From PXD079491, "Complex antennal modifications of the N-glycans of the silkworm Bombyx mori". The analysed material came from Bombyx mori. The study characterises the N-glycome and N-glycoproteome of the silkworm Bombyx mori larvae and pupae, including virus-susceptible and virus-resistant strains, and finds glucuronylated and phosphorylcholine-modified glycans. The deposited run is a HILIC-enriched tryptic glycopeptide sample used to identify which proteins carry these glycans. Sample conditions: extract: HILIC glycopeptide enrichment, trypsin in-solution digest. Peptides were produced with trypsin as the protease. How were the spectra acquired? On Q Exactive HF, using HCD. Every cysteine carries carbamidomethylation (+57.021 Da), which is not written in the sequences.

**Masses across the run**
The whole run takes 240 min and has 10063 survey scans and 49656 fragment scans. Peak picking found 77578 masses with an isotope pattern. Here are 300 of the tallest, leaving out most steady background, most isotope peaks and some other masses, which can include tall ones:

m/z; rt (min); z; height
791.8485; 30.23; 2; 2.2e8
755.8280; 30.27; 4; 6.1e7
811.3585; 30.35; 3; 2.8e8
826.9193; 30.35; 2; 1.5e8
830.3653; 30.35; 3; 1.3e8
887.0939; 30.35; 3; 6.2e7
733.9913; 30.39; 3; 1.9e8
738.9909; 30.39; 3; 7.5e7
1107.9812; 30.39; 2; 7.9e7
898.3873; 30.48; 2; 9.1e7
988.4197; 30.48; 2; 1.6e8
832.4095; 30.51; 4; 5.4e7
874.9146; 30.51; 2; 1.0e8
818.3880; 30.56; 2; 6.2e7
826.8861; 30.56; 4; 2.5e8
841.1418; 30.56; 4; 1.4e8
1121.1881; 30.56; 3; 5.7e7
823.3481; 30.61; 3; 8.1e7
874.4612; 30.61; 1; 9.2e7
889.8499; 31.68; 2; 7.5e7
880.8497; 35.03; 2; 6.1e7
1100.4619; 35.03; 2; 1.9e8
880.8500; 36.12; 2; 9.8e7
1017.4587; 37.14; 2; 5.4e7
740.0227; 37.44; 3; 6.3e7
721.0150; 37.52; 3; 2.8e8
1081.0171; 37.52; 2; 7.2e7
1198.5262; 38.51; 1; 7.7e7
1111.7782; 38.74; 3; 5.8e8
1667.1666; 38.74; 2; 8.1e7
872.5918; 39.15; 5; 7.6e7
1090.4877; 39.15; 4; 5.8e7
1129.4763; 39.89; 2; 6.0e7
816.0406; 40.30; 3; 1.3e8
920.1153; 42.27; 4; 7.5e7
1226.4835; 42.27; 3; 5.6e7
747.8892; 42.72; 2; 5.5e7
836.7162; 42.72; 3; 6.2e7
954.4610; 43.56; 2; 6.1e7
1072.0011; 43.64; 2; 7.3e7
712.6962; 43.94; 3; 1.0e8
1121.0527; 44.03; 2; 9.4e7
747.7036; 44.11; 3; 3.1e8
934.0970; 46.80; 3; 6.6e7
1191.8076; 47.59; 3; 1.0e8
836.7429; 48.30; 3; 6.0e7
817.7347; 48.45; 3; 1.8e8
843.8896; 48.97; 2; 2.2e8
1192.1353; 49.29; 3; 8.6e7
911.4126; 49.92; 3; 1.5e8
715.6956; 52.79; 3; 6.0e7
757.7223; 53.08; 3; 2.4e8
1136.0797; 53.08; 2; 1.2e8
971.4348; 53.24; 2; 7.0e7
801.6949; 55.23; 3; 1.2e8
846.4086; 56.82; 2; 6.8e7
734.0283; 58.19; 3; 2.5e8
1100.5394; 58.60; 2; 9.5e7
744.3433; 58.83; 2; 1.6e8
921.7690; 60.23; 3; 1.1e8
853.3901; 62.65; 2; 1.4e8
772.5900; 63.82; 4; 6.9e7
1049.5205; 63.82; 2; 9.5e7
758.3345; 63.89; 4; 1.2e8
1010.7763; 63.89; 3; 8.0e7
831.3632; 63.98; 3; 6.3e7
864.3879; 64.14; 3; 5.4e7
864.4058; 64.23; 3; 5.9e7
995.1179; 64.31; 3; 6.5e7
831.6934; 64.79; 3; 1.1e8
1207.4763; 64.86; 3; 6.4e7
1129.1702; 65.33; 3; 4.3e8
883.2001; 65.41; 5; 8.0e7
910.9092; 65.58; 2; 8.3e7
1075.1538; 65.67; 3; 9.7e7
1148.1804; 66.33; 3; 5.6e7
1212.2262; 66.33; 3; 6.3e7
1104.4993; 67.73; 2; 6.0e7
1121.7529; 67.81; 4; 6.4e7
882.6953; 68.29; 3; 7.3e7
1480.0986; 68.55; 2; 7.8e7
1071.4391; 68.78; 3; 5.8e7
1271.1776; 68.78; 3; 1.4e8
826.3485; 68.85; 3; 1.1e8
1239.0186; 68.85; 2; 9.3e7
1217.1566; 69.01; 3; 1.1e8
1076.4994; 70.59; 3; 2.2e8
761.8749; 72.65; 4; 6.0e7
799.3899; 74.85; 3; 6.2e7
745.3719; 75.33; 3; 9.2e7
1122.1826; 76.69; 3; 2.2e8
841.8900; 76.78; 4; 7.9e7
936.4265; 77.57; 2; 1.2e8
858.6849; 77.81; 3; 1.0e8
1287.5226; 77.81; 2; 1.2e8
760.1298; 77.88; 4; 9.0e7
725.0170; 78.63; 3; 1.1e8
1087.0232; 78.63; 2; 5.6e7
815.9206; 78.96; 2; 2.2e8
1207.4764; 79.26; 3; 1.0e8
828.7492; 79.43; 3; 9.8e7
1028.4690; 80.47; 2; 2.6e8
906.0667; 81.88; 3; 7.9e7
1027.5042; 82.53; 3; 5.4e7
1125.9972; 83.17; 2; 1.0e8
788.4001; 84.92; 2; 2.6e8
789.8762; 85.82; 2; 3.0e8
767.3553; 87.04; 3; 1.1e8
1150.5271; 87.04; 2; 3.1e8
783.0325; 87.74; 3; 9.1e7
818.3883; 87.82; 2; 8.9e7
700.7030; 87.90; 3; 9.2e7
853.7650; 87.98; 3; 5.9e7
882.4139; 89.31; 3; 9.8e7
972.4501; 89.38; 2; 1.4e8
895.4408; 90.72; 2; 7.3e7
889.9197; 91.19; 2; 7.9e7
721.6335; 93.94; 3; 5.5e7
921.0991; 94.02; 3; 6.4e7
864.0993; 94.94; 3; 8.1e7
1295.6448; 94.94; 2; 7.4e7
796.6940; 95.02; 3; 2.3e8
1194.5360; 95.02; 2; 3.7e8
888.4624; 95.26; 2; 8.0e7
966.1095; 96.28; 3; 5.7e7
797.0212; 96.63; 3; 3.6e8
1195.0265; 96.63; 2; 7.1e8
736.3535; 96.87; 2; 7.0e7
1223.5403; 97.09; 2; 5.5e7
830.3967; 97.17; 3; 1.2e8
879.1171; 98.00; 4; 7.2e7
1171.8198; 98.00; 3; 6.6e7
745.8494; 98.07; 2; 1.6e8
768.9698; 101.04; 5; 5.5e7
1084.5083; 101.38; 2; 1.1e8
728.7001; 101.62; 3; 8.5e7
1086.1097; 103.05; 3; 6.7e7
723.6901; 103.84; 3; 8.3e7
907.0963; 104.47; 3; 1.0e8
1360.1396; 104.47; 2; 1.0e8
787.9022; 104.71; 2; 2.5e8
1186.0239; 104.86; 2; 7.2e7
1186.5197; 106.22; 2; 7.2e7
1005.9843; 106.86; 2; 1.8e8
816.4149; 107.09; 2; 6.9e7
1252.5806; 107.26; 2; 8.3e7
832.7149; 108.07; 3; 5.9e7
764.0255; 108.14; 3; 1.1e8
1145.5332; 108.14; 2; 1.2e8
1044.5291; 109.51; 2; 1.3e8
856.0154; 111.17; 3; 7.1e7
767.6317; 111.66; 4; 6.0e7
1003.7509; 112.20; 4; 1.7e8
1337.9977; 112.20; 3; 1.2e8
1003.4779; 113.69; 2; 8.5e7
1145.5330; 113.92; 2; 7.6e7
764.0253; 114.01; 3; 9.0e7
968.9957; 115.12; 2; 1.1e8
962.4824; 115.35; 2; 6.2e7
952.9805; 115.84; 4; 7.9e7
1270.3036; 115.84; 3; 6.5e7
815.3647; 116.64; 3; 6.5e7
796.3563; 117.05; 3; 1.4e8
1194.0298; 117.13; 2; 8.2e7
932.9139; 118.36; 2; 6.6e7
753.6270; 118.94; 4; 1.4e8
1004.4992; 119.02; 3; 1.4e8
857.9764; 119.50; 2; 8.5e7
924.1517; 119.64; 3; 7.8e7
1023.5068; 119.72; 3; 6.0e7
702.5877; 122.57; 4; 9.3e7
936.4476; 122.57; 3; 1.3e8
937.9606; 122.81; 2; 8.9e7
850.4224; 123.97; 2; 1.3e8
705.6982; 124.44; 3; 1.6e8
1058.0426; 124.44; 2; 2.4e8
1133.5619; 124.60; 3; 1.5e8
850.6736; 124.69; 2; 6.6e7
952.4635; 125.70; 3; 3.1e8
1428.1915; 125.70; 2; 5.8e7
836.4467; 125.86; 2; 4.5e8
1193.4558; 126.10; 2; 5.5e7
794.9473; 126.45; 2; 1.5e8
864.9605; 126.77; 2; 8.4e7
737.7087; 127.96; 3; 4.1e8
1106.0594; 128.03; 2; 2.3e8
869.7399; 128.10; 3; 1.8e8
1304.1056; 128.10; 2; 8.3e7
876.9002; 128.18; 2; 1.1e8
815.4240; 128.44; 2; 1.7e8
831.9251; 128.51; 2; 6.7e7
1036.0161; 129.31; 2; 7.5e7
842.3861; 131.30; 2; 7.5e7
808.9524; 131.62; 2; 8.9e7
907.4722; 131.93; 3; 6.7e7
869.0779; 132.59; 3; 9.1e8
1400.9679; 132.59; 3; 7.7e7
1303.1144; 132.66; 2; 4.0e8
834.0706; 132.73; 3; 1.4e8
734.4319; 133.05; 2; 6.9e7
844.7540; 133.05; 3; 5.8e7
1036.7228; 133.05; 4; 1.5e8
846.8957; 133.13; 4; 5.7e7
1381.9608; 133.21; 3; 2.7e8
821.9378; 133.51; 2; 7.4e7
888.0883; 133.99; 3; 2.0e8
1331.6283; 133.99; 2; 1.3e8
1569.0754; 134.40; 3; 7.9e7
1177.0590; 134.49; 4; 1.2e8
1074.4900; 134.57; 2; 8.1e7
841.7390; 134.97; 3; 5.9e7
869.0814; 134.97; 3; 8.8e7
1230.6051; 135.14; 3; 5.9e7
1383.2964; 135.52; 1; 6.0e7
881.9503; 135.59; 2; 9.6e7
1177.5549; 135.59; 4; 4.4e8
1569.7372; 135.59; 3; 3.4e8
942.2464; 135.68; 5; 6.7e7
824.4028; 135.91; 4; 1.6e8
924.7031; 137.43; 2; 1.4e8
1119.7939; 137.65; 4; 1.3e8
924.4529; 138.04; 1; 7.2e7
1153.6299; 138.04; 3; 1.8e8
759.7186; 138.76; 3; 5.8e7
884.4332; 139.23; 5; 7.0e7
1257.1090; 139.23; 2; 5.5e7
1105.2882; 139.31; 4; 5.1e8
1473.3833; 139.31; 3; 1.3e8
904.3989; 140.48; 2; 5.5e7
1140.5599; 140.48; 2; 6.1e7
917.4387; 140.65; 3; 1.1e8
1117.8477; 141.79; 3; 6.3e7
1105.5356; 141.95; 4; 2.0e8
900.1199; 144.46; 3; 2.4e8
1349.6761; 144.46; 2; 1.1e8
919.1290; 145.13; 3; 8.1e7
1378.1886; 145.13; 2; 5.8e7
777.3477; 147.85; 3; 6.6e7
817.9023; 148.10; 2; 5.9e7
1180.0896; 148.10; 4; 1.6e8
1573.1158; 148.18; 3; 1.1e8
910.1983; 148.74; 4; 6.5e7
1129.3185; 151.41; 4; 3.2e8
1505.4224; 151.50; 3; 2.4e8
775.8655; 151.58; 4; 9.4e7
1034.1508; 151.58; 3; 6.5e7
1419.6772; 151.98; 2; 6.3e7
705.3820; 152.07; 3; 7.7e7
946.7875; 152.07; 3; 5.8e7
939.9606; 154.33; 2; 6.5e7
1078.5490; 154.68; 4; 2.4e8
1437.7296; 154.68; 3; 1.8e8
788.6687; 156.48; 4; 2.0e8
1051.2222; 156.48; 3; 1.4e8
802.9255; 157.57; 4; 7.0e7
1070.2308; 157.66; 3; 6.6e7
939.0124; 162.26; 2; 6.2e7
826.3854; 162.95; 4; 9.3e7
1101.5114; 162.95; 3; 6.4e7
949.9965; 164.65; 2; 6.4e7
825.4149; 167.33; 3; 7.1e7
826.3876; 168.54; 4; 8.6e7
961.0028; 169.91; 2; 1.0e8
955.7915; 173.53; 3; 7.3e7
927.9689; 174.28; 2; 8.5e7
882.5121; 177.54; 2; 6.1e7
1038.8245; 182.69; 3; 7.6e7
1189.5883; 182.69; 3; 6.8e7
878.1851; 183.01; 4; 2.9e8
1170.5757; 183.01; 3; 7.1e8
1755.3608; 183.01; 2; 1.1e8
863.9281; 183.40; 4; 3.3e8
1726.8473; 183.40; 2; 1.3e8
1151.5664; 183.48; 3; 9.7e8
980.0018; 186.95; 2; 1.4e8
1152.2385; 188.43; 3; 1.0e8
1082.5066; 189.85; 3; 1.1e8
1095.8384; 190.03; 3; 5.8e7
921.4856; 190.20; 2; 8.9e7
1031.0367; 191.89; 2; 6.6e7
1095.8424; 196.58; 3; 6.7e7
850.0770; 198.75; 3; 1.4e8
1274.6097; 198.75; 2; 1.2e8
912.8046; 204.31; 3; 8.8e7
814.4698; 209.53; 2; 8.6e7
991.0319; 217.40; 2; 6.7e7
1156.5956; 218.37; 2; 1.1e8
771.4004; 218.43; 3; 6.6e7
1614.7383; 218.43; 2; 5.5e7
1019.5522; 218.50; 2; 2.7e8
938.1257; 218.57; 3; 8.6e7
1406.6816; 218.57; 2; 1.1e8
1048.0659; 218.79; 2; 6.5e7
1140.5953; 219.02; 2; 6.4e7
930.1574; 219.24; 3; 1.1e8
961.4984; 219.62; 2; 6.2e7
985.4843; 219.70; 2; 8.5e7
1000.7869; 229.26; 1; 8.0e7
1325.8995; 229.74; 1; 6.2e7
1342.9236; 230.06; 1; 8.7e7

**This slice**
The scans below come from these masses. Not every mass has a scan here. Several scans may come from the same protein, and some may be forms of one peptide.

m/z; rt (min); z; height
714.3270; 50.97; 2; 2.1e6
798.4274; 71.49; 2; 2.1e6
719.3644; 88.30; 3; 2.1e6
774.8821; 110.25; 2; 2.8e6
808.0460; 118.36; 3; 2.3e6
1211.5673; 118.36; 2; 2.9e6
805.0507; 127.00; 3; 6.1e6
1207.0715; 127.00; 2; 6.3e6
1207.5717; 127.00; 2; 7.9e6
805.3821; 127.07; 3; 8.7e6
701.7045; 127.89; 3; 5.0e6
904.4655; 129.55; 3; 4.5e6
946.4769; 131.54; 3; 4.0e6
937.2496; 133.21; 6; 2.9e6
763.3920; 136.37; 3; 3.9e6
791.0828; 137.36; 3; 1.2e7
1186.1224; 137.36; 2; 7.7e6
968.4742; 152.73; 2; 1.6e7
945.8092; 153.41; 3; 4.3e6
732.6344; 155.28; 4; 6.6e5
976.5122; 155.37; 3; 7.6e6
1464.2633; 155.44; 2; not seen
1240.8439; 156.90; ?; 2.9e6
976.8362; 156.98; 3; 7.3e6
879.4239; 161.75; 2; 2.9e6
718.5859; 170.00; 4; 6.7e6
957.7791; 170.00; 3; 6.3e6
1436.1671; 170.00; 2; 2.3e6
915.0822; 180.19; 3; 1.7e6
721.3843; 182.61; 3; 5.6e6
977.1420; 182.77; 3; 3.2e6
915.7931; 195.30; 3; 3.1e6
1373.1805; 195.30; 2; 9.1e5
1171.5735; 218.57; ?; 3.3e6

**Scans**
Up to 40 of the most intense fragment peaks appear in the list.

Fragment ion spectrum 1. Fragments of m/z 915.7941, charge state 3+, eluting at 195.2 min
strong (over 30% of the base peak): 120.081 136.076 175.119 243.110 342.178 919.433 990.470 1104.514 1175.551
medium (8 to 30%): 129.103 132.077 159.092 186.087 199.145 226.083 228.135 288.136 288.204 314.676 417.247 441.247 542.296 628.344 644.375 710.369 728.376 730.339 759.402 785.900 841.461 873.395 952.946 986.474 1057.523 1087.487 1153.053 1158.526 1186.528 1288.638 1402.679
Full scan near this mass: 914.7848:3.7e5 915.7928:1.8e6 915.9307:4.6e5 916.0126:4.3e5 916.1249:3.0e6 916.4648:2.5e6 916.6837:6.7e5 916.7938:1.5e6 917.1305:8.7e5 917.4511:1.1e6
Match: NQVVTWLSETGQNLANACDNLEIR (almost certain)
Source protein: Nesprin-1 (A0A8R2LZE5)
Assigned peaks:
b2: 243.110
y9: 1104.514
y10: 1175.551
b3: 342.178
y7: 919.433
y8: 990.470
y1: 175.119
b4: 441.247
y2: 288.204
b2-17: 226.083
y5: 644.375
y6: 759.402
b7: 841.461
y11: 1288.638
y3: 417.247
y12: 1402.679
immonium W: 159.092
b6-18: 710.369
y9-17: 1087.487
b5: 542.296
y10-17: 1158.526
internal GQ: 186.087
y17^2+: 952.946
internal QV: 228.135
internal VV: 199.145
y20^2+: 1153.053
b6: 728.376
internal TW: 288.136

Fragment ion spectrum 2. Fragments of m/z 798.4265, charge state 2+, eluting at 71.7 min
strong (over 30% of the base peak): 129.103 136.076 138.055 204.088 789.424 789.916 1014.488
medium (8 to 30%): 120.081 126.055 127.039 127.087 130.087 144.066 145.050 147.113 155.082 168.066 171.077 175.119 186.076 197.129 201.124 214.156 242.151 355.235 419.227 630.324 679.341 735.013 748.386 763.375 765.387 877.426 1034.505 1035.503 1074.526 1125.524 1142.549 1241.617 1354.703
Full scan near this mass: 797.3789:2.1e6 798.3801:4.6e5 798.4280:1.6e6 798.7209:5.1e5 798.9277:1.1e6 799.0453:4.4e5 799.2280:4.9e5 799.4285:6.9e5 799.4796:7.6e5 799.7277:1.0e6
Match: QLLVQHESLESGQK (almost certain)
Source protein: Nesprin-1 (A0A8R2LZE5)
Assigned peaks:
parent-17^2+: 789.916
y1-18: 129.103
parent-18^2+: 789.424
y9: 1014.488
b2: 242.151
a2: 214.156
y1: 147.113
y10: 1142.549
y8: 877.426
b3: 355.235
y11: 1241.617
y7: 748.386
y10-17: 1125.524
y4: 419.227
y1-17: 130.087
y12: 1354.703
internal SL: 201.124

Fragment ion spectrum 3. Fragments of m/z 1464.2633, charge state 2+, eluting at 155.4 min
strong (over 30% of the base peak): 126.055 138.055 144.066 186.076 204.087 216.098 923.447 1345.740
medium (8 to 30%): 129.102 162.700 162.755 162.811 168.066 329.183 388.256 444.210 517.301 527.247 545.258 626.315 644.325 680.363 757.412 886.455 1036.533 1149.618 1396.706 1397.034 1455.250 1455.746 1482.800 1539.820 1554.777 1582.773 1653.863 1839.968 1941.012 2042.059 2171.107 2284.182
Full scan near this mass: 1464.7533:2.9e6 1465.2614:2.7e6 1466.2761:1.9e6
Match: SQLDTVLETTSVNGHPVLINEYEQLK (almost certain)
Source protein: Nesprin-1 (A0A8R2LZE5)
Assigned peaks:
y11: 1345.740
b2: 216.098
y7: 923.447
parent-17^2+: 1455.746
y14: 1653.863
b15: 1582.773
b6-18: 626.315
b6: 644.325
y9: 1149.618
y8: 1036.533
y13: 1539.820
b5: 545.258
y16: 1839.968
y18: 2042.059
y5: 680.363
b5-18: 527.247
y17: 1941.012
b4: 444.210
parent-18^2+: 1455.250
y12: 1482.800
y19: 2171.107
y4: 517.301
y3: 388.256
y1-18: 129.102
b3: 329.183
b7: 757.412
y20: 2284.182
b8: 886.455
a15: 1554.777

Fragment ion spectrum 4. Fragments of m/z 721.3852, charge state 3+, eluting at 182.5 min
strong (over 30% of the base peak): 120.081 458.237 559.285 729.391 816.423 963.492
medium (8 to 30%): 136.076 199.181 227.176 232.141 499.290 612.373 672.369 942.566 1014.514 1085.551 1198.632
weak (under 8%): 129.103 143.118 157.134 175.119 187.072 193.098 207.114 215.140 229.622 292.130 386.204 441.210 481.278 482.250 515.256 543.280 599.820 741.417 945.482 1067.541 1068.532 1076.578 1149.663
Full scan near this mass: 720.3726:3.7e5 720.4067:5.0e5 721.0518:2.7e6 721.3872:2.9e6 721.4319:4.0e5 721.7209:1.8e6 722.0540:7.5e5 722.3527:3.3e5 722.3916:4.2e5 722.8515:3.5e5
Match: LLNSAIESGEALFSGITPEGR with an M+1 precursor (almost certain)
Source protein: Nesprin-1 (A0A8R2LZE5)
Assigned peaks:
immonium F: 120.081
y8: 816.423
y7: 729.391
y9: 963.492
y5: 559.285
y4: 458.237
b11: 1085.551
b12: 1198.632
y6: 672.369
a2: 199.181
y2: 232.141
b10: 1014.514
b2: 227.176
b5: 499.290
b6: 612.373
y10: 1076.578
y1: 175.119
internal IT: 215.140
internal FSG: 292.130
y4-17: 441.210
internal LNSA: 386.204
b11-17: 1068.532
b5-18: 481.278
y4^2+: 229.622
y9^2+: 482.250
b7: 741.417
y9-18: 945.482
internal GE: 187.072
b11-18: 1067.541

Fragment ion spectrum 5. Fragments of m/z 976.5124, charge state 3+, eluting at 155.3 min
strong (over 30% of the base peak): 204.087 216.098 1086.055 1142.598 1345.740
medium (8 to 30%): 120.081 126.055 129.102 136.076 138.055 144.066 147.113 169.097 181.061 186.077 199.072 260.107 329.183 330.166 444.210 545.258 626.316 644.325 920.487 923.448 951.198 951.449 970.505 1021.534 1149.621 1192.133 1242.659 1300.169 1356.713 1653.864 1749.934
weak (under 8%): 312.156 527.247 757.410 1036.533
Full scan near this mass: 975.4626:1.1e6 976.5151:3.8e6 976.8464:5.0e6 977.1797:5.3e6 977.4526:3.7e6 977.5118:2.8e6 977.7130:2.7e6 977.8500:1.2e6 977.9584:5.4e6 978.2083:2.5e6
The same neutral mass as scan 3, in a different charge state and at about the same time. Shared peaks include scan 3's b5, b6, b7, y7, y8, y9, y11 and y14.
Match: SQLDTVLETTSVNGHPVLINEYEQLK (almost certain)
Source protein: Nesprin-1 (A0A8R2LZE5)
Assigned peaks:
b2: 216.098
y20^2+: 1142.598
y11: 1345.740
y19^2+: 1086.055
y24^2+: 1356.713
y23^2+: 1300.169
y18^2+: 1021.534
y21^2+: 1192.133
immonium Y: 136.076
y22^2+: 1242.659
b3: 329.183
y1-18: 129.102
b6: 644.325
b6-18: 626.316
y7: 923.448
b4: 444.210
parent-18^3+: 970.505
y16^2+: 920.487
b2-17: 199.072
b5: 545.258
y9: 1149.621
y1: 147.113
y14: 1653.864
internal LDT: 330.166
b3-17: 312.156
y8: 1036.533
b7: 757.410
b5-18: 527.247

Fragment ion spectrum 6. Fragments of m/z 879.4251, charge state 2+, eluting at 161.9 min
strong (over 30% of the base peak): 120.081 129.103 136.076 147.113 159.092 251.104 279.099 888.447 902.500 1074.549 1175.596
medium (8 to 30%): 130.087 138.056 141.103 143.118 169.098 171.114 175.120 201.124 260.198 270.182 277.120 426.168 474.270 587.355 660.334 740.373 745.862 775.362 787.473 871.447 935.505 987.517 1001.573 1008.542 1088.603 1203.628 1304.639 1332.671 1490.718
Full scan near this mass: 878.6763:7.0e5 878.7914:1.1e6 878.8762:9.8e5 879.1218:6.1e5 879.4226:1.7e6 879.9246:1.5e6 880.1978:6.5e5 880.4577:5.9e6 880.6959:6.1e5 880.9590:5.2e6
Match: DYFEDSVDSLNNVIK (almost certain)
Source protein: Nesprin-1 (A0A8R2LZE5)
Assigned peaks:
immonium F: 120.081
immonium Y: 136.076
a2: 251.104
y8: 902.500
y1-18: 129.103
b2: 279.099
y1: 147.113
y11: 1203.628
y10: 1088.603
y1-17: 130.087
internal FE: 277.120
y12: 1332.671
y7: 787.473
y13^2+: 740.373
y9: 1001.573
y2: 260.198
y5: 587.355
b3: 426.168
internal SL: 201.124

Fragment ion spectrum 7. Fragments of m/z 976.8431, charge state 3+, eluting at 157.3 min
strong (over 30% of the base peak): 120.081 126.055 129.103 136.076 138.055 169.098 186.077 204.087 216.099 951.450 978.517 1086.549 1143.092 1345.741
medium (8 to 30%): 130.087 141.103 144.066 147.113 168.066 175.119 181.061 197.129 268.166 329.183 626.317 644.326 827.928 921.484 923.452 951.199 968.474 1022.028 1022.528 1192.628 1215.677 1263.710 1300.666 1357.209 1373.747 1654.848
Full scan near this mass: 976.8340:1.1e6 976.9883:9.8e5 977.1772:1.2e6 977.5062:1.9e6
Compared with scan 5, the neutral mass is about 0.99 Da heavier. The peaks in common include scan 5's b2, b3, b6, y1, y7 and y11. Moved by the same mass, divided by the ion's charge: that scan's y14 to 1654.848, y18^2+ to 1022.028, y19^2+ to 1086.549, y20^2+ to 1143.092, y21^2+ to 1192.628.
Match: SQLDTVLETTSVN(deam)GHPVLINEYEQLK (highly likely)
Source protein: Nesprin-1 (A0A8R2LZE5)
Assigned peaks:
b2: 216.099
immonium Y: 136.076
y20^2+: 1143.092
y11: 1345.741
y1-18: 129.103
y19^2+: 1086.549
y18^2+ iso1: 1022.528
y1: 147.113
y23^2+: 1300.666
y18^2+: 1022.028
y24^2+: 1357.209
y14^2+: 827.928
b3: 329.183
internal PV: 197.129
y21^2+: 1192.628
y14: 1654.848
y7: 923.452
b6-18: 626.317
b6: 644.326
y1-17: 130.087

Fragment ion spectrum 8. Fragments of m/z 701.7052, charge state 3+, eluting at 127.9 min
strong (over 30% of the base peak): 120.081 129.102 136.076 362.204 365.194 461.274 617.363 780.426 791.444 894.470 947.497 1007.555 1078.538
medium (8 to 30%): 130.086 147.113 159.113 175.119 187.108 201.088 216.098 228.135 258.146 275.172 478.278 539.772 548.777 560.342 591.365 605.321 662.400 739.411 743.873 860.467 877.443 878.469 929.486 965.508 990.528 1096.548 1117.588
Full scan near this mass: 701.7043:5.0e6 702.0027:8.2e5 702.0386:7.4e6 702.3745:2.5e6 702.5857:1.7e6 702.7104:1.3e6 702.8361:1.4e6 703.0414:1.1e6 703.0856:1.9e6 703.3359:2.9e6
Match: LNHILAESSMLNYGVVSQK (almost certain)
Source protein: Nesprin-1 (A0A8R2LZE5)
Assigned peaks:
y6: 617.363
y8: 894.470
immonium Y: 136.076
y3: 362.204
y7: 780.426
b9-18: 947.497
y9: 1007.555
y4: 461.274
y1-18: 129.102
b10-18: 1078.538
b7: 791.444
b3: 365.194
b4: 478.278
y17-18^2+: 929.486
b9: 965.508
b10: 1096.548
y1: 147.113
y8-17: 877.443
b5: 591.365
b6: 662.400
internal AE: 201.088
b8: 878.469
y9-17: 990.528
internal SQ: 216.098
y5: 560.342
internal VS: 187.108
b2: 228.135
internal VS-28: 159.113
y1-17: 130.086
y2-17: 258.146
b8-18: 860.467
b13^2+: 743.873
b10^2+: 548.777
y2: 275.172
b11^2+: 605.321
b10-18^2+: 539.772

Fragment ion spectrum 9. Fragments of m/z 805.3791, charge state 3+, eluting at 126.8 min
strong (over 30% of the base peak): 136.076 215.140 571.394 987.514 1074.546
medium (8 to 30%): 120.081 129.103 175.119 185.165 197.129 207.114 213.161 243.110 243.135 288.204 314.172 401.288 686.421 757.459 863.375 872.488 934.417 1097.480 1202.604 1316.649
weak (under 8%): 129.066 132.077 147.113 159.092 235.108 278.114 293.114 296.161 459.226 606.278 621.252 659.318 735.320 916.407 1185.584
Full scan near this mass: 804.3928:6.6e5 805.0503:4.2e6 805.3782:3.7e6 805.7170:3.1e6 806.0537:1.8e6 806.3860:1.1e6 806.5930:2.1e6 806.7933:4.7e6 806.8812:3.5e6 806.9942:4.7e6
Match: EIAYEEQAYNQSDDADGILIR with an M+1 precursor (highly likely); alternatively EIAYEEQAYN(deam)QSDDADGILIR (less likely)
Either deamidation, or the instrument picked a heavier isotope.
Source protein: Nesprin-1 (A0A8R2LZE5)
Assigned peaks for the leading candidate:
immonium Y: 136.076
y10: 1074.546
a2: 215.140
y5: 571.394
y9: 987.514
y1: 175.119
y6: 686.421
y8: 872.488
y3: 401.288
y7: 757.459
b8: 934.417
b2: 243.135
y12: 1316.649
internal AY-28: 207.114
b9: 1097.480
y11: 1202.604
y2: 288.204
b3: 314.172
internal NQ: 243.110
b7: 863.375
b3-18: 296.161
y11-17: 1185.584
b8-18: 916.407
internal YE: 293.114
internal AY: 235.108
b5: 606.278
b6: 735.320
internal YN: 278.114
b4-18: 459.226

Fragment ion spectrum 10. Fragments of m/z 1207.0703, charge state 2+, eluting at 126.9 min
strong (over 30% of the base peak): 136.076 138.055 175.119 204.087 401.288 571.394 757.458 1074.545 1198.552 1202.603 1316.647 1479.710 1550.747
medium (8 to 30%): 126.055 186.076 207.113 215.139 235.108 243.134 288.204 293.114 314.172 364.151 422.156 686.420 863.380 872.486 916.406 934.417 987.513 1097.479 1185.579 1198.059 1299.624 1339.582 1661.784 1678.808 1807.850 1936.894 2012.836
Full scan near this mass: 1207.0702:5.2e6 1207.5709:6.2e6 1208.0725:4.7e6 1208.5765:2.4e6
Match: EIAYEEQAYNQSDDADGILIR (almost certain)
Source protein: Nesprin-1 (A0A8R2LZE5)
Assigned peaks:
y12: 1316.647
y13: 1479.710
y5: 571.394
y14: 1550.747
y3: 401.288
y10: 1074.545
y1: 175.119
immonium Y: 136.076
y7: 757.458
y11: 1202.603
parent-17^2+: 1198.552
b8: 934.417
y8: 872.486
b3: 314.172
y15: 1678.808
y16: 1807.850
y9: 987.513
internal YE: 293.114
y2: 288.204
a2: 215.139
b2: 243.134
b9: 1097.479
y17: 1936.894
y6: 686.420
b7: 863.380
parent-18^2+: 1198.059
b8-18: 916.406
b18: 2012.836
internal AY-28: 207.113
internal AY: 235.108
internal AYE: 364.151
y11-17: 1185.579
y12-17: 1299.624
internal YEE: 422.156
b11: 1339.582
y15-17: 1661.784

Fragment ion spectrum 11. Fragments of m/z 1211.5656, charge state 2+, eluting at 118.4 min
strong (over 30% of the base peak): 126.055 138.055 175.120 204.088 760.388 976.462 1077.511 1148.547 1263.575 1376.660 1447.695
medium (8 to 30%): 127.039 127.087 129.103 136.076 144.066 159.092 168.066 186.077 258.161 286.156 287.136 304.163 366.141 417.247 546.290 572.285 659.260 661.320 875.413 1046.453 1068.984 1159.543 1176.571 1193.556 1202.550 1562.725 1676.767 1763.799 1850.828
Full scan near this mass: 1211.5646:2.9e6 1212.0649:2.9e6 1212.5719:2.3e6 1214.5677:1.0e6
Match: no peptide assigned

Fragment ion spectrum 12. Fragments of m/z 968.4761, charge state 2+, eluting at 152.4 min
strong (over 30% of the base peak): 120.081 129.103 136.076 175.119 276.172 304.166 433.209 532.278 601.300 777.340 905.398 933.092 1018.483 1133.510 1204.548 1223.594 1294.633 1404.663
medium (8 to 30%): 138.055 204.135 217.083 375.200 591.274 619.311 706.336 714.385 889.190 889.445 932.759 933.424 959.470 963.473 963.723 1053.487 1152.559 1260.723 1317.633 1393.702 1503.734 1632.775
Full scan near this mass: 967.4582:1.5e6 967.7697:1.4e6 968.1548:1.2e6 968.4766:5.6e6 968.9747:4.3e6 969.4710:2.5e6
Match: TTGPDAVAAVQEEYESLR (highly likely)
Source protein: Nesprin-1 (A0A8R2LZE5)
Assigned peaks:
y11: 1294.633
immonium Y: 136.076
y10: 1223.594
y1: 175.119
y8: 1053.487
y9: 1152.559
y12: 1393.702
parent-18^2+: 959.470

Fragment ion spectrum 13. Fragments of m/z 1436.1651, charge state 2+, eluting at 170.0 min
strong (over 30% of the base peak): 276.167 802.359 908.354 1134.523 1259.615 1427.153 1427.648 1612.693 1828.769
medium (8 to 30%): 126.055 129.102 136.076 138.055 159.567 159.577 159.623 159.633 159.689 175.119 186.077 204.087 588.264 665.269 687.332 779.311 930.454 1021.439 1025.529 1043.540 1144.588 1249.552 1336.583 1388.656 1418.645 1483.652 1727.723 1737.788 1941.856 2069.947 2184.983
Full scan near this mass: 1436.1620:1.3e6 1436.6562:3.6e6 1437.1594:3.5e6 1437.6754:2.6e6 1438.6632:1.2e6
Match: KTENDVDKLTDEFSDLIENCNDTR (almost certain)
Source protein: Nesprin-1 (A0A8R2LZE5)
Assigned peaks:
y2: 276.167
parent-17^2+: 1427.648
b7: 802.359
y9: 1134.523
parent-18^2+: 1427.153
y13: 1612.693
y15: 1828.769
b11: 1259.615
y7: 908.354
y6: 779.311
b5: 588.264
b8: 930.454
b9: 1043.540
y17: 2069.947
y16: 1941.856
y1: 175.119
y11: 1336.583
b9-18: 1025.529
y12: 1483.652
y14: 1727.723
b6: 687.332
y8: 1021.439
b15: 1737.788
y10: 1249.552
y18: 2184.983
b12: 1388.656
b10: 1144.588
y5: 665.269

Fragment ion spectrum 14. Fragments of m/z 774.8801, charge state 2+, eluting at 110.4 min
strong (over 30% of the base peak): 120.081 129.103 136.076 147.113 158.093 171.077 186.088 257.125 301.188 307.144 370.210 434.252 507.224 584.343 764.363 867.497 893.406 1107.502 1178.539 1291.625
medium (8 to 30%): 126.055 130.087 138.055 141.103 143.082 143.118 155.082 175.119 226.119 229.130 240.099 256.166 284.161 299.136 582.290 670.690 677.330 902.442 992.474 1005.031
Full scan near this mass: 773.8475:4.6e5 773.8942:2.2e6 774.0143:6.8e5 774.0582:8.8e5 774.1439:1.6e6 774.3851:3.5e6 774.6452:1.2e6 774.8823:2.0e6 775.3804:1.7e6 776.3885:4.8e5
Match: NAALADVESGIAECK with an M+1 precursor (almost certain)
Source protein: Nesprin-1 (A0A8R2LZE5)
Assigned peaks:
b2: 186.088
b3: 257.125
y11: 1178.539
y1-18: 129.103
y10: 1107.502
y8: 893.406
y12: 1291.625
y4: 507.224
a2: 158.093
b4: 370.210
y2: 307.144
y7: 764.363
y1: 147.113
y9: 992.474
y6: 677.330
y1-17: 130.087
internal AAL: 256.166
a3: 229.130
b3-17: 240.099
internal AA: 143.082

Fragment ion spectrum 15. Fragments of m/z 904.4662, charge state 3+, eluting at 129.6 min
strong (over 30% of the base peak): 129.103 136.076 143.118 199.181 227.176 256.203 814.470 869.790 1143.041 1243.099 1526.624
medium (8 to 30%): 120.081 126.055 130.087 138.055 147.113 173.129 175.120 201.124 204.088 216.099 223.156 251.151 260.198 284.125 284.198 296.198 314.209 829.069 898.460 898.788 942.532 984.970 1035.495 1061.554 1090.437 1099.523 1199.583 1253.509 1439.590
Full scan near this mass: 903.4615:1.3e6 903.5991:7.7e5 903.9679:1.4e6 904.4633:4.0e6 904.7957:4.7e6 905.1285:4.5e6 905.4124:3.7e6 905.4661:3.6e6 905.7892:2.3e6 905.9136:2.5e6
Match: IISLSQTCDNICHNIQPEGATVLK (highly likely)
Source protein: Nesprin-1 (A0A8R2LZE5)
Assigned peaks:
a2: 199.181
y22^2+: 1243.099
y8: 814.470
b2: 227.176
y20^2+: 1143.041
y1-18: 129.103
b3: 314.209
internal IS-28: 173.129
b3-18: 296.198
y18^2+: 1035.495
internal IS: 201.124
parent-17^3+: 898.788
y1: 147.113
y17^2+: 984.970
y19^2+: 1099.523
internal SQ: 216.099
y22^3+: 829.069
y2: 260.198
y1-17: 130.087
y9: 942.532
parent-18^3+: 898.460
y21^2+: 1199.583
internal PEG: 284.125

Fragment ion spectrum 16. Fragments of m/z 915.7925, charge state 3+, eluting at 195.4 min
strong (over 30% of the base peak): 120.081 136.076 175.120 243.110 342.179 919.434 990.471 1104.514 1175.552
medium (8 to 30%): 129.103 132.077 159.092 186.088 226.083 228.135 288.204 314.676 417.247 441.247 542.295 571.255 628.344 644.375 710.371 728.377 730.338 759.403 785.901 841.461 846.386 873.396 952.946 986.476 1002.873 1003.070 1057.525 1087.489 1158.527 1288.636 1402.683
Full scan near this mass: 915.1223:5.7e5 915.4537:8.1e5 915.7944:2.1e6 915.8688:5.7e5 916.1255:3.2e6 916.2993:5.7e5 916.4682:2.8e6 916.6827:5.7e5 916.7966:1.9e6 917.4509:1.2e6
Same precursor as scan 1 and at about the same time. Shared peaks include scan 1's y6, y7, y8, y9, y10, y11, y12 and y17^2+.
Match: NQVVTWLSETGQNLANACDNLEIR (almost certain)
Source protein: Nesprin-1 (A0A8R2LZE5)
Assigned peaks:
b2: 243.110
y10: 1175.552
y9: 1104.514
b3: 342.179
y7: 919.434
y1: 175.120
y8: 990.471
b4: 441.247
b2-17: 226.083
y2: 288.204
y5: 644.375
y3: 417.247
b7: 841.461
y6: 759.403
y11: 1288.636
immonium W: 159.092
internal GQ: 186.088
y12: 1402.683
y9-17: 1087.489
b6-18: 710.371
b5: 542.295
y10-17: 1158.527
b6: 728.377
internal QV: 228.135
y17^2+: 952.946

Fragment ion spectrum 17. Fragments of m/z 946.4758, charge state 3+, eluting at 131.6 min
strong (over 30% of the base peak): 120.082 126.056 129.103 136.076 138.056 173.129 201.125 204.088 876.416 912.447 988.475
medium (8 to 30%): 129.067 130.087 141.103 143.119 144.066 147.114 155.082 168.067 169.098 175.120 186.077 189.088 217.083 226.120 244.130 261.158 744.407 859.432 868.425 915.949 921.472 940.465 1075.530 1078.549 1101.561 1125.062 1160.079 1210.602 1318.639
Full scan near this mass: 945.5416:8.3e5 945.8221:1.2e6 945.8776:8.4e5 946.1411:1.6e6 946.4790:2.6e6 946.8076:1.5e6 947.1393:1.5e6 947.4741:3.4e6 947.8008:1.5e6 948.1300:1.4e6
Match: SLSETYSNIAQHYQIIEN(deam)NIQQNK with an M+1 precursor (more likely than not)
Source protein: Nesprin-1 (A0A8R2LZE5), if the peptide is right
Assigned peaks:
a2: 173.129
immonium Y: 136.076
y1-18: 129.103
b2: 201.125
y8: 988.475
y7: 859.432
y1: 147.114
internal SE: 217.083
parent-17^3+: 940.465
y9: 1101.561
y18^2+: 1078.549
y6: 744.407
y2-17: 244.130
y1-17: 130.087
y15^2+: 921.472
y19^2+: 1160.079
y2: 261.158
y22^2+: 1318.639
y20^2+: 1210.602
b15^2+: 868.425
internal SE-28: 189.088

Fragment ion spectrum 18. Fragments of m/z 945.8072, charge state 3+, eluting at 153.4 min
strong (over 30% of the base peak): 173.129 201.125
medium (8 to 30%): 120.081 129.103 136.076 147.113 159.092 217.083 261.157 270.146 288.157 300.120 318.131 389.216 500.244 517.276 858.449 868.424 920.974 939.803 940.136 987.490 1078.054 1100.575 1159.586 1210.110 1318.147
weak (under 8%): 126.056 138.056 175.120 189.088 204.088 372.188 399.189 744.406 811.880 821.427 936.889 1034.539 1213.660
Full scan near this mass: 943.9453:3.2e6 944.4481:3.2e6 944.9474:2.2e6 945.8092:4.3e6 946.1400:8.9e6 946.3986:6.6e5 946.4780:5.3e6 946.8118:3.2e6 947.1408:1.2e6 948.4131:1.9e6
Match: SLSETYSNIAQHYQIIENNIQQNK (almost certain)
Source protein: Nesprin-1 (A0A8R2LZE5)
Assigned peaks:
a2: 173.129
b2: 201.125
immonium Y: 136.076
parent-17^3+: 940.136
y8: 987.490
y1-18: 129.103
y18^2+: 1078.054
y9: 1100.575
internal SE: 217.083
y4: 517.276
y19^2+: 1159.586
y7: 858.449
y2: 261.157
y15^2+: 920.974
b15^2+: 868.424
y20^2+: 1210.110
y22^2+: 1318.147
b3: 288.157
y3: 389.216
b3-18: 270.146
y1: 147.113
internal SET: 318.131
internal SET-18: 300.120
parent-18^3+: 939.803
internal SE-28: 189.088
b14^2+: 811.880
y10: 1213.660
b4-18: 399.189
y13^2+: 821.427
y3-17: 372.188
y17^2+: 1034.539
y6: 744.406

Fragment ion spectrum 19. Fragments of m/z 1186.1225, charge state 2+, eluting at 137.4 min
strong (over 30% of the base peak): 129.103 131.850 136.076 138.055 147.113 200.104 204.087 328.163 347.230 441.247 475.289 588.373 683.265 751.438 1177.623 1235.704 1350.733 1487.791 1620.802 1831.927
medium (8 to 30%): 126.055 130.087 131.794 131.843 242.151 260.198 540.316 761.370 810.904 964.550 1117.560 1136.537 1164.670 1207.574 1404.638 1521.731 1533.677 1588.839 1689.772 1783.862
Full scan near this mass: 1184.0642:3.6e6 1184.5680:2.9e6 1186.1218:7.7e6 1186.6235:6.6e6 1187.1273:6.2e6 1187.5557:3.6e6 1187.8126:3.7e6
Match: AQQLVDQTHDASLNVYLQSIK (almost certain)
Source protein: Nesprin-1 (A0A8R2LZE5)
Assigned peaks:
b3: 328.163
b2: 200.104
b4: 441.247
y3: 347.230
y6: 751.438
y1: 147.113
y13: 1487.791
y5: 588.373
immonium Y: 136.076
y4: 475.289
y1-18: 129.103
y12: 1350.733
b15: 1620.802
y16: 1831.927
y11: 1235.704
b10: 1136.537
internal QL: 242.151
b14^2+: 761.370
y14: 1588.839
b14: 1521.731
y8: 964.550
y10: 1164.670
b15^2+: 810.904
b5: 540.316
b11: 1207.574
y1-17: 130.087
b16: 1783.862
y2: 260.198

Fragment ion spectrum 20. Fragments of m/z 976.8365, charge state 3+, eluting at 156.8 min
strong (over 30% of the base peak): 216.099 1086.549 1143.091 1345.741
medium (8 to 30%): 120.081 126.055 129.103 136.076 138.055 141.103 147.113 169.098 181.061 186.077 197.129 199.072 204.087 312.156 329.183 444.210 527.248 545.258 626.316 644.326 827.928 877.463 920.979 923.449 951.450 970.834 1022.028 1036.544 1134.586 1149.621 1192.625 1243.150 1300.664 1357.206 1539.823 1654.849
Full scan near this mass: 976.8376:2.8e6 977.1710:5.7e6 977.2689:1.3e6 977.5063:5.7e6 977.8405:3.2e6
Same precursor as scan 7. Recurring here: scan 7's y14, y14^2+, y18^2+, y19^2+, y20^2+, y21^2+, y23^2+ and y24^2+.
Match: SQLDTVLETTSVN(deam)GHPVLINEYEQLK (almost certain)
Source protein: Nesprin-1 (A0A8R2LZE5)
Assigned peaks:
b2: 216.099
y20^2+: 1143.091
y11: 1345.741
y19^2+: 1086.549
y18^2+: 1022.028
immonium Y: 136.076
y23^2+: 1300.664
y24^2+: 1357.206
y14^2+: 827.928
y1-18: 129.103
b3: 329.183
y14: 1654.849
y21^2+: 1192.625
b6: 644.326
b6-18: 626.316
y22^2+: 1243.150
y7: 923.449
parent-18^3+: 970.834
b4: 444.210
b5: 545.258
y16^2+: 920.979
y9: 1149.621
y1: 147.113
b2-17: 199.072
b3-17: 312.156
y13: 1539.823
y15^2+: 877.463
internal PV: 197.129
b5-18: 527.248
y8: 1036.544
y20-17^2+: 1134.586

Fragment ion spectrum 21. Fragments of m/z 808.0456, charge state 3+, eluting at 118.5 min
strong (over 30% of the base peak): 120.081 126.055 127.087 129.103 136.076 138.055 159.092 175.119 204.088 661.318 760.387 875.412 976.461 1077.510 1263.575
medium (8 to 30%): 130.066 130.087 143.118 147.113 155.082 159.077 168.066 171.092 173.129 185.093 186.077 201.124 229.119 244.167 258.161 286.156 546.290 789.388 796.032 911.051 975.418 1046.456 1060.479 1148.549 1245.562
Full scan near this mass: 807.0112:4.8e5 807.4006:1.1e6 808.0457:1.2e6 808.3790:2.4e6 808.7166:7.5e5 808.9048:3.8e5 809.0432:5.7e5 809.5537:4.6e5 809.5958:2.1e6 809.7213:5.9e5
Match: no reliable match

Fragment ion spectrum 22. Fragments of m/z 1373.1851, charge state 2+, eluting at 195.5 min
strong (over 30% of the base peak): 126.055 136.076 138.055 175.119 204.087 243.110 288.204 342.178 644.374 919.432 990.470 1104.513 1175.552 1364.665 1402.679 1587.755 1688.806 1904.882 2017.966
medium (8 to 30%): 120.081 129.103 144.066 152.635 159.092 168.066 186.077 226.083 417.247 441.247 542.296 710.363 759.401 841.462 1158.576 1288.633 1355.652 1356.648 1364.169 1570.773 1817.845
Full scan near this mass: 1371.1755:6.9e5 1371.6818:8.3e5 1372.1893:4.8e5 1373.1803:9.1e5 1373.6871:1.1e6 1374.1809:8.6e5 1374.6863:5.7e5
Same neutral mass as scan 16, in a different charge state and at about the same time. The peaks in common include that scan's y5, y6, y7, y8, y9, y10, y11 and y12.
Match: NQVVTWLSETGQNLANACDNLEIR (almost certain)
Source protein: Nesprin-1 (A0A8R2LZE5)
Assigned peaks:
b2: 243.110
b3: 342.178
y17: 1904.882
y1: 175.119
parent-17^2+: 1364.665
y14: 1587.755
y10: 1175.552
y9: 1104.513
y15: 1688.806
y5: 644.374
y8: 990.470
y2: 288.204
y18: 2017.966
y12: 1402.679
y7: 919.432
b4: 441.247
b6-18: 710.363
parent-18^2+: 1364.169
y11: 1288.633
y16: 1817.845
y3: 417.247
b7: 841.462
b2-17: 226.083
y6: 759.401
immonium W: 159.092
b10: 1158.576
b5: 542.296

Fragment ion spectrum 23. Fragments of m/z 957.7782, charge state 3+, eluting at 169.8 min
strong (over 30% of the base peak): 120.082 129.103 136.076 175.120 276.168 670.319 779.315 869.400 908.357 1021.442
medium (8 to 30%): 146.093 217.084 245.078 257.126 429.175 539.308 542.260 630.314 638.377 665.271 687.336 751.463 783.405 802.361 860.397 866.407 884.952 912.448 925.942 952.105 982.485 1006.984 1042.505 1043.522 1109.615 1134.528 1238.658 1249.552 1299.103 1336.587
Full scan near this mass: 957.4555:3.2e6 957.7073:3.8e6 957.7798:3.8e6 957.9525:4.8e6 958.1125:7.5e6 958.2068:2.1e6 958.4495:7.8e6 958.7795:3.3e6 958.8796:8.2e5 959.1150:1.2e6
The same neutral mass as scan 13, at another charge and at about the same time. Recurring here: that scan's y2, y5, y6, y7, y8, y9, y10 and y11.
Match: KTENDVDKLTDEFSDLIENCNDTR (almost certain)
Source protein: Nesprin-1 (A0A8R2LZE5)
Assigned peaks:
immonium F: 120.082
y7: 908.357
y2: 276.168
y8: 1021.442
y6: 779.315
b15^2+: 869.400
y1: 175.120
b7: 802.361
b8-18: 912.448
parent-17^3+: 952.105
y9: 1134.528
y11: 1336.587
b16^2+: 925.942
y5: 665.271
b17^2+: 982.485
y10: 1249.552
b11^2+: 630.314
b6: 687.336
b15-18^2+: 860.397
internal TD: 217.084
internal DE: 245.078

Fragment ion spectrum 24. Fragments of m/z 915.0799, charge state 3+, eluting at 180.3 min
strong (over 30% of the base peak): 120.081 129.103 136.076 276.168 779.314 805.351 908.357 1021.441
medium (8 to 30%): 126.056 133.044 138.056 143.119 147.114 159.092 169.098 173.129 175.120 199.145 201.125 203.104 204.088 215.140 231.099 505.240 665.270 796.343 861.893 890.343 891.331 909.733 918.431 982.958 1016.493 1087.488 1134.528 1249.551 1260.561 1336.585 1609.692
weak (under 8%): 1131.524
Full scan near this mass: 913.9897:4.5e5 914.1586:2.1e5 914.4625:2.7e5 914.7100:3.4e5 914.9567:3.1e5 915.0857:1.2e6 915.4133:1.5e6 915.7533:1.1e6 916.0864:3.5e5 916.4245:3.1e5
Compared with scan 23, the neutral mass is about 128.09 Da lighter. Shared peaks include scan 23's y2, y5, y6, y7, y8, y9, y10 and y11. Shifted by that mass, divided by the ion's charge: that scan's b15^2+ to 805.351 (b14^2+ here), b16^2+ to 861.893 (b15^2+ here), b17^2+ to 918.431 (b16^2+ here).
Match: TENDVDKLTDEFSDLIENCNDTR (almost certain)
Source protein: Nesprin-1 (A0A8R2LZE5)
Assigned peaks:
y7: 908.357
immonium F: 120.081
y8: 1021.441
y6: 779.314
y2: 276.168
b14^2+: 805.351
b15^2+: 861.893
a2: 203.104
b2: 231.099
y1: 175.120
y5: 665.270
b16^2+: 918.431
b11: 1260.561
y7-17: 891.331
y9: 1134.528
y11: 1336.585
y10: 1249.551
y7-18: 890.343
b9: 1016.493
b17^2+: 982.958
b14-18^2+: 796.343
immonium C(cam): 133.044
y4: 505.240
b14: 1609.692
internal LT: 215.140
b10: 1131.524

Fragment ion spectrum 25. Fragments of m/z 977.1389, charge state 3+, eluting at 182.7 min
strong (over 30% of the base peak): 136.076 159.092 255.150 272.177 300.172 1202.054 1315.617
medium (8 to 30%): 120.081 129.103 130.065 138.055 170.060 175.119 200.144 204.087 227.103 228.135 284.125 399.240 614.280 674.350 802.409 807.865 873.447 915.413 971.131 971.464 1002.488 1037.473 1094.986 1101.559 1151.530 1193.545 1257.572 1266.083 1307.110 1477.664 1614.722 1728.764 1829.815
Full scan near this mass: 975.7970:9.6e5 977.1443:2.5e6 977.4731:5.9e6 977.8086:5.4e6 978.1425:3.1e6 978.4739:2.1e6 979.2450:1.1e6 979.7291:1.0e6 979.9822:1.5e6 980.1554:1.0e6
Match: WLVQTLDMLTNHCSEVEAQEEQIR (almost certain)
Source protein: Nesprin-1 (A0A8R2LZE5)
Assigned peaks:
a2: 272.177
b2: 300.172
y22^2+: 1315.617
immonium W: 159.092
y20^2+: 1202.054
y21^2+: 1266.083
b21^2+: 1257.572
parent-17^3+: 971.464
y12: 1477.664
y8: 1002.488
y18^2+: 1094.986
y7: 873.447
y1: 175.119
y19^2+: 1151.530
y17^2+: 1037.473
y9: 1101.559
b3: 399.240
y13: 1614.722
internal VQ: 228.135
y15^2+: 915.413
y6: 802.409
y5: 674.350
parent-18^3+: 971.131
y15: 1829.815
y14: 1728.764
y20-17^2+: 1193.545
y13^2+: 807.865
y22-17^2+: 1307.110

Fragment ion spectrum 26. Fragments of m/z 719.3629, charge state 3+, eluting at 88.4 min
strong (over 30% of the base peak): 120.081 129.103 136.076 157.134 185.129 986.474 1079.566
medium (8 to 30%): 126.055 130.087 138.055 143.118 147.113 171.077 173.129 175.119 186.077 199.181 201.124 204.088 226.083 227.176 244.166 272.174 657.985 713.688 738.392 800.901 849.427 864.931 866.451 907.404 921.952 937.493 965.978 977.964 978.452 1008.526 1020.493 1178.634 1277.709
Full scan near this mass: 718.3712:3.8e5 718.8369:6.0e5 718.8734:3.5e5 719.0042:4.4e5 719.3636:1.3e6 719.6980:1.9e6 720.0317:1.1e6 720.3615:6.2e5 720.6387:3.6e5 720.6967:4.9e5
Match: AIENQCYVVAAAQSGVHNPK (almost certain)
Source protein: Nitrilase and fragile histidine triad fusion protein NitFhit (A0A8R2AP22)
Assigned peaks:
a2: 157.134
immonium Y: 136.076
y1-18: 129.103
y18^2+: 986.474
b2: 185.129
y11: 1079.566
y17^2+: 921.952
y12: 1178.634
y1: 147.113
y10: 1008.526
y9: 937.493
y7: 738.392
y1-17: 130.087
y15^2+: 800.901
parent-17^3+: 713.688
y18^3+: 657.985
y2: 244.166
y8: 866.451
y18-17^2+: 977.964
y16^2+: 864.931
y13: 1277.709
y8-17: 849.427

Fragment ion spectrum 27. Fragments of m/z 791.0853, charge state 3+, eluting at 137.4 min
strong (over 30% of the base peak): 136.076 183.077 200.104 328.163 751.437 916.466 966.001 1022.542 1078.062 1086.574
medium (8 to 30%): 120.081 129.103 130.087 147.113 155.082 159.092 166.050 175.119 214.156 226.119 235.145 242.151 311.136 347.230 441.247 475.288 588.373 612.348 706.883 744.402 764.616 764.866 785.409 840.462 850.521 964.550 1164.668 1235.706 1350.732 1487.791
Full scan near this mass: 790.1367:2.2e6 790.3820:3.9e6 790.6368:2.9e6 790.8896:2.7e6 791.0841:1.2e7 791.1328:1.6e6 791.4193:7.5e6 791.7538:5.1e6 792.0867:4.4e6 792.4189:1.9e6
Same neutral mass as scan 19, at another charge and at about the same time. Shared peaks include that scan's y4, y5, y6, y8, y10, y11, y12 and y13.
Match: AQQLVDQTHDASLNVYLQSIK (almost certain)
Source protein: Nesprin-1 (A0A8R2LZE5)
Assigned peaks:
b2: 200.104
y19^2+: 1086.574
immonium Y: 136.076
b2-17: 183.077
y18^2+: 1022.542
y17^2+: 966.001
y19-17^2+: 1078.062
y6: 751.437
b3: 328.163
y16^2+: 916.466
y8: 964.550
y1-18: 129.103
y1: 147.113
parent-17^3+: 785.409
y5: 588.373
y3: 347.230
b4: 441.247
y10: 1164.668
y12: 1350.732
y4: 475.288
y11: 1235.706
internal QL: 242.151
y1-17: 130.087
b3-17: 311.136
y13: 1487.791
internal QL-28: 214.156
y13^2+: 744.402

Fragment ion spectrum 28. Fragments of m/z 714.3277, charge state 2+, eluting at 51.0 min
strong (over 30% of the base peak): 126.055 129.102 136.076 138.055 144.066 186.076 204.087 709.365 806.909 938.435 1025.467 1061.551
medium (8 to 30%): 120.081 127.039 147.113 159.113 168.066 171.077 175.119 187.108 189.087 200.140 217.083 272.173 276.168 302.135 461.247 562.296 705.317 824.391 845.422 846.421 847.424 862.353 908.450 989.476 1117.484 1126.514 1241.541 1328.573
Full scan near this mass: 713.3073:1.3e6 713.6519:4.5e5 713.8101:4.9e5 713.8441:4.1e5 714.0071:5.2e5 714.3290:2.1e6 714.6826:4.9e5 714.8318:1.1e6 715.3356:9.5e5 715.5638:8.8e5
Match: VSDTSNDFTGQTR (almost certain)
Source protein: Cuticle protein (A0A8R2M522)
Assigned peaks:
y9: 1025.467
y8: 938.435
y6: 709.365
y5: 562.296
y1: 175.119
y7: 824.391
y4: 461.247
y11: 1241.541
y10: 1126.514
parent-18^2+: 705.317
b2: 187.108
a2: 159.113
y12: 1328.573
y2: 276.168
immonium F: 120.081
b3: 302.135

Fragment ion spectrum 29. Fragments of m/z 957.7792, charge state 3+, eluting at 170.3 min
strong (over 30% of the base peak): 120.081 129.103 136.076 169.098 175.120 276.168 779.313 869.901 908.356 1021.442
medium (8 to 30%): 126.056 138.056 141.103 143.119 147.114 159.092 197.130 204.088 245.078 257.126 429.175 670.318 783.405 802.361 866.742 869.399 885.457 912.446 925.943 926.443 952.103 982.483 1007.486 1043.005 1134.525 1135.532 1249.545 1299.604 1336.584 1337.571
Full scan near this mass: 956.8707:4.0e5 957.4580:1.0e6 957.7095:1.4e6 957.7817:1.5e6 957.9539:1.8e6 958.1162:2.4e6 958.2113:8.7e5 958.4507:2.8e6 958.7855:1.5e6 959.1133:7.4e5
Same neutral mass as scan 13, in a different charge state and at about the same time. Shared peaks include scan 13's y1, y2, y6, y7, y8, y9, y10 and y11.
Match: KTENDVDKLTDEFSDLIENCNDTR (highly likely)
Source protein: Nesprin-1 (A0A8R2LZE5)
Assigned peaks:
immonium F: 120.081
y7: 908.356
y2: 276.168
y8: 1021.442
y6: 779.313
y1: 175.120
b15^2+ iso1: 869.901
b15^2+: 869.399
y9 iso1: 1135.532
y11: 1336.584
y10: 1249.545
y9: 1134.525
parent-17^3+: 952.103
b7: 802.361
b16^2+ iso1: 926.443
b8-18: 912.446
internal DE: 245.078
b16^2+: 925.943
b17^2+: 982.483

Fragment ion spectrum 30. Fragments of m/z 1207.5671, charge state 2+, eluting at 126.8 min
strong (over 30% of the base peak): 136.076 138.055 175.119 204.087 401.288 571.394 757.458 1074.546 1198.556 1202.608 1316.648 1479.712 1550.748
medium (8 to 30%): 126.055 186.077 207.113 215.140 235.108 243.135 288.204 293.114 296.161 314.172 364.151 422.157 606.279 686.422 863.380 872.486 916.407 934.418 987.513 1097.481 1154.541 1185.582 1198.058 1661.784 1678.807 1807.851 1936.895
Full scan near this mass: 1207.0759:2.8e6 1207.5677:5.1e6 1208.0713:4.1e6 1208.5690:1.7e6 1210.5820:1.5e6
Match: EIAYEEQAYNQSDDADGILIR with an M+1 precursor (almost certain)
Source protein: Nesprin-1 (A0A8R2LZE5)
Assigned peaks:
y12: 1316.648
y13: 1479.712
y5: 571.394
y3: 401.288
immonium Y: 136.076
y10: 1074.546
y14: 1550.748
y1: 175.119
y7: 757.458
y11: 1202.608
parent-17^2+: 1198.556
y8: 872.486
b3: 314.172
a2: 215.140
b8: 934.418
y16: 1807.851
y15: 1678.807
internal YE: 293.114
y9: 987.513
y2: 288.204
b2: 243.135
b9: 1097.481
b7: 863.380
internal AY-28: 207.113
y6: 686.422
b8-18: 916.407
internal AY: 235.108
b3-18: 296.161
y11-17: 1185.582
internal YEE: 422.157
internal AYE: 364.151
parent-18^2+: 1198.058
y15-17: 1661.784
y17: 1936.895
b5: 606.279

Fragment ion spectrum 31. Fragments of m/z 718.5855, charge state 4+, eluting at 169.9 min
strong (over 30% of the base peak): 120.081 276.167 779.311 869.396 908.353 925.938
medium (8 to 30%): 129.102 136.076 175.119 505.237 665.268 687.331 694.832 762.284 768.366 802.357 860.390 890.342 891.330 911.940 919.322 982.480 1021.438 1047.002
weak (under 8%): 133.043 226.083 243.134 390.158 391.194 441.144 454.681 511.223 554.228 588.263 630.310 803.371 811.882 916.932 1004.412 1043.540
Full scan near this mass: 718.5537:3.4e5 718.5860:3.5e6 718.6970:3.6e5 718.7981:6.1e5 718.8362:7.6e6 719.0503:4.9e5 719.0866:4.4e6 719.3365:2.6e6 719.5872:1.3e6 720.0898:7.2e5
The same neutral mass as scan 23, in a different charge state and at about the same time. The peaks in common include that scan's b16^2+, b17^2+, y1, y2, y5, y6, y7 and y8.
Match: KTENDVDKLTDEFSDLIENCNDTR (almost certain)
Source protein: Nesprin-1 (A0A8R2LZE5)
Assigned peaks:
b15^2+: 869.396
y7: 908.353
b16^2+: 925.938
y6: 779.311
immonium F: 120.081
y2: 276.167
y7-17: 891.330
y5: 665.268
b17^2+: 982.480
y8: 1021.438
b12^2+: 694.832
y4: 505.237
y7-18: 890.342
y1: 175.119
b15-18^2+: 860.390
b7: 802.357
y6-17: 762.284
b18^2+: 1047.002
b13^2+: 768.366
b6: 687.331
b16-18^2+: 916.932
y7^2+: 454.681
y6^2+: 390.158
y3: 391.194
b11^2+: 630.310
b5: 588.263
b14-17^2+: 803.371
y8^2+: 511.223
internal IE: 243.134
b9: 1043.540
b14^2+: 811.882
immonium C(cam): 133.043
y8-17: 1004.412

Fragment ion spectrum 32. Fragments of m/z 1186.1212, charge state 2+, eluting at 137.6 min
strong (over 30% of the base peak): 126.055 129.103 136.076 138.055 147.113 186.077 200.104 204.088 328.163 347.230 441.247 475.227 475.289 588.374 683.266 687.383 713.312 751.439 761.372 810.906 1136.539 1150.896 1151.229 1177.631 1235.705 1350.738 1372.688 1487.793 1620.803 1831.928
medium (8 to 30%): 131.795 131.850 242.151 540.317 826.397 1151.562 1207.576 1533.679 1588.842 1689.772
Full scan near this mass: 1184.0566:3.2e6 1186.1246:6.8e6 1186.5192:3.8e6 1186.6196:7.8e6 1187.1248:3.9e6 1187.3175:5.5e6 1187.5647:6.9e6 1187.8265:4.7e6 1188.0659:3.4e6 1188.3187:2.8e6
Same precursor as scan 19 and at about the same time. Shared peaks include that scan's y4, y5, y6, y11, y12, y13, y14 and y16.
Match: AQQLVDQTHDASLNVYLQSIK (almost certain)
Source protein: Nesprin-1 (A0A8R2LZE5)
Assigned peaks:
b3: 328.163
immonium Y: 136.076
b2: 200.104
y1-18: 129.103
y6: 751.439
b4: 441.247
y3: 347.230
y1: 147.113
y13: 1487.793
y5: 588.374
y4: 475.289
y11: 1235.705
y12: 1350.738
y16: 1831.928
b14^2+: 761.372
b10: 1136.539
b15: 1620.803
b15^2+: 810.906
y14: 1588.842
internal QL: 242.151
b5: 540.317
b11: 1207.576

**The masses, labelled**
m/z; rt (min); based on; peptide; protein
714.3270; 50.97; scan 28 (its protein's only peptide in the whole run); VSDTSNDFTGQTR; Cuticle protein (A0A8R2M522) (rests on one peptide)
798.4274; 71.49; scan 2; QLLVQHESLESGQK; Nesprin-1 (A0A8R2LZE5)
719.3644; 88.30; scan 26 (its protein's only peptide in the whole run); AIENQCYVVAAAQSGVHNPK; Nitrilase and fragile histidine triad fusion protein NitFhit (A0A8R2AP22) (rests on one peptide)
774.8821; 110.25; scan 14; NAALADVESGIAECK with an M+1 precursor; Nesprin-1 (A0A8R2LZE5)
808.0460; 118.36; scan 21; unknown; -
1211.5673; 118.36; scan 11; unknown; -
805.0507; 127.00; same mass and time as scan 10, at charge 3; EIAYEEQAYNQSDDADGILIR; Nesprin-1 (A0A8R2LZE5)
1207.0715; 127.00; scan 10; EIAYEEQAYNQSDDADGILIR; Nesprin-1 (A0A8R2LZE5)
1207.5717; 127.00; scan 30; EIAYEEQAYNQSDDADGILIR with an M+1 precursor; Nesprin-1 (A0A8R2LZE5)
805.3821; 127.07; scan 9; EIAYEEQAYNQSDDADGILIR with an M+1 precursor; Nesprin-1 (A0A8R2LZE5)
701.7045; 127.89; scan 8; LNHILAESSMLNYGVVSQK; Nesprin-1 (A0A8R2LZE5)
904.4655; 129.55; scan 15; IISLSQTCDNICHNIQPEGATVLK; Nesprin-1 (A0A8R2LZE5)
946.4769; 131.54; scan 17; SLSETYSNIAQHYQIIEN(deam)NIQQNK with an M+1 precursor (uncertain); Nesprin-1 (A0A8R2LZE5), if the peptide is right
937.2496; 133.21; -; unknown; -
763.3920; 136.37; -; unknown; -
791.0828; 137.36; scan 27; AQQLVDQTHDASLNVYLQSIK; Nesprin-1 (A0A8R2LZE5)
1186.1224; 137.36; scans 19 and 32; AQQLVDQTHDASLNVYLQSIK; Nesprin-1 (A0A8R2LZE5)
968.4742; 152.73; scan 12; TTGPDAVAAVQEEYESLR; Nesprin-1 (A0A8R2LZE5)
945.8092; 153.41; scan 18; SLSETYSNIAQHYQIIENNIQQNK; Nesprin-1 (A0A8R2LZE5)
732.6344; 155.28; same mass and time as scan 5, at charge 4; SQLDTVLETTSVNGHPVLINEYEQLK; Nesprin-1 (A0A8R2LZE5)
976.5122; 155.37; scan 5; SQLDTVLETTSVNGHPVLINEYEQLK; Nesprin-1 (A0A8R2LZE5)
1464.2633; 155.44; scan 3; SQLDTVLETTSVNGHPVLINEYEQLK; Nesprin-1 (A0A8R2LZE5)
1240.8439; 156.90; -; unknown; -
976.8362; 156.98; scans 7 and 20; SQLDTVLETTSVN(deam)GHPVLINEYEQLK; Nesprin-1 (A0A8R2LZE5)
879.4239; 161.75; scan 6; DYFEDSVDSLNNVIK; Nesprin-1 (A0A8R2LZE5)
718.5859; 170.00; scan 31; KTENDVDKLTDEFSDLIENCNDTR; Nesprin-1 (A0A8R2LZE5)
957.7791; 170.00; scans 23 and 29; KTENDVDKLTDEFSDLIENCNDTR; Nesprin-1 (A0A8R2LZE5)
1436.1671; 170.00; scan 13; KTENDVDKLTDEFSDLIENCNDTR; Nesprin-1 (A0A8R2LZE5)
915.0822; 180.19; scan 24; TENDVDKLTDEFSDLIENCNDTR; Nesprin-1 (A0A8R2LZE5)
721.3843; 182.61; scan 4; LLNSAIESGEALFSGITPEGR with an M+1 precursor; Nesprin-1 (A0A8R2LZE5)
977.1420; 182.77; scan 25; WLVQTLDMLTNHCSEVEAQEEQIR; Nesprin-1 (A0A8R2LZE5)
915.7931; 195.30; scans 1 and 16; NQVVTWLSETGQNLANACDNLEIR; Nesprin-1 (A0A8R2LZE5)
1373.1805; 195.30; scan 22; NQVVTWLSETGQNLANACDNLEIR; Nesprin-1 (A0A8R2LZE5)
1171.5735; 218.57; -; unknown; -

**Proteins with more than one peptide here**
- Scans 1, 2, 3, 4, 5, 6, 7, 8, 9, 10, 12, 13, 14, 15, 16, 18, 19, 20, 22, 23, 24, 25, 27, 29, 30, 31 and 32: 15 peptides of Nesprin-1 (A0A8R2LZE5). These scans cover residues 431-448, 937-950, 1165-1185, 1316-1339, 1848-1871, 1976-1999, 2341-2364, 2584-2598, 2815-2835, 2847-2861, 2985-3003, 3032-3057, 3354-3374 and 4015-4038 of its 16960 residues. Scan 17 may belong here too.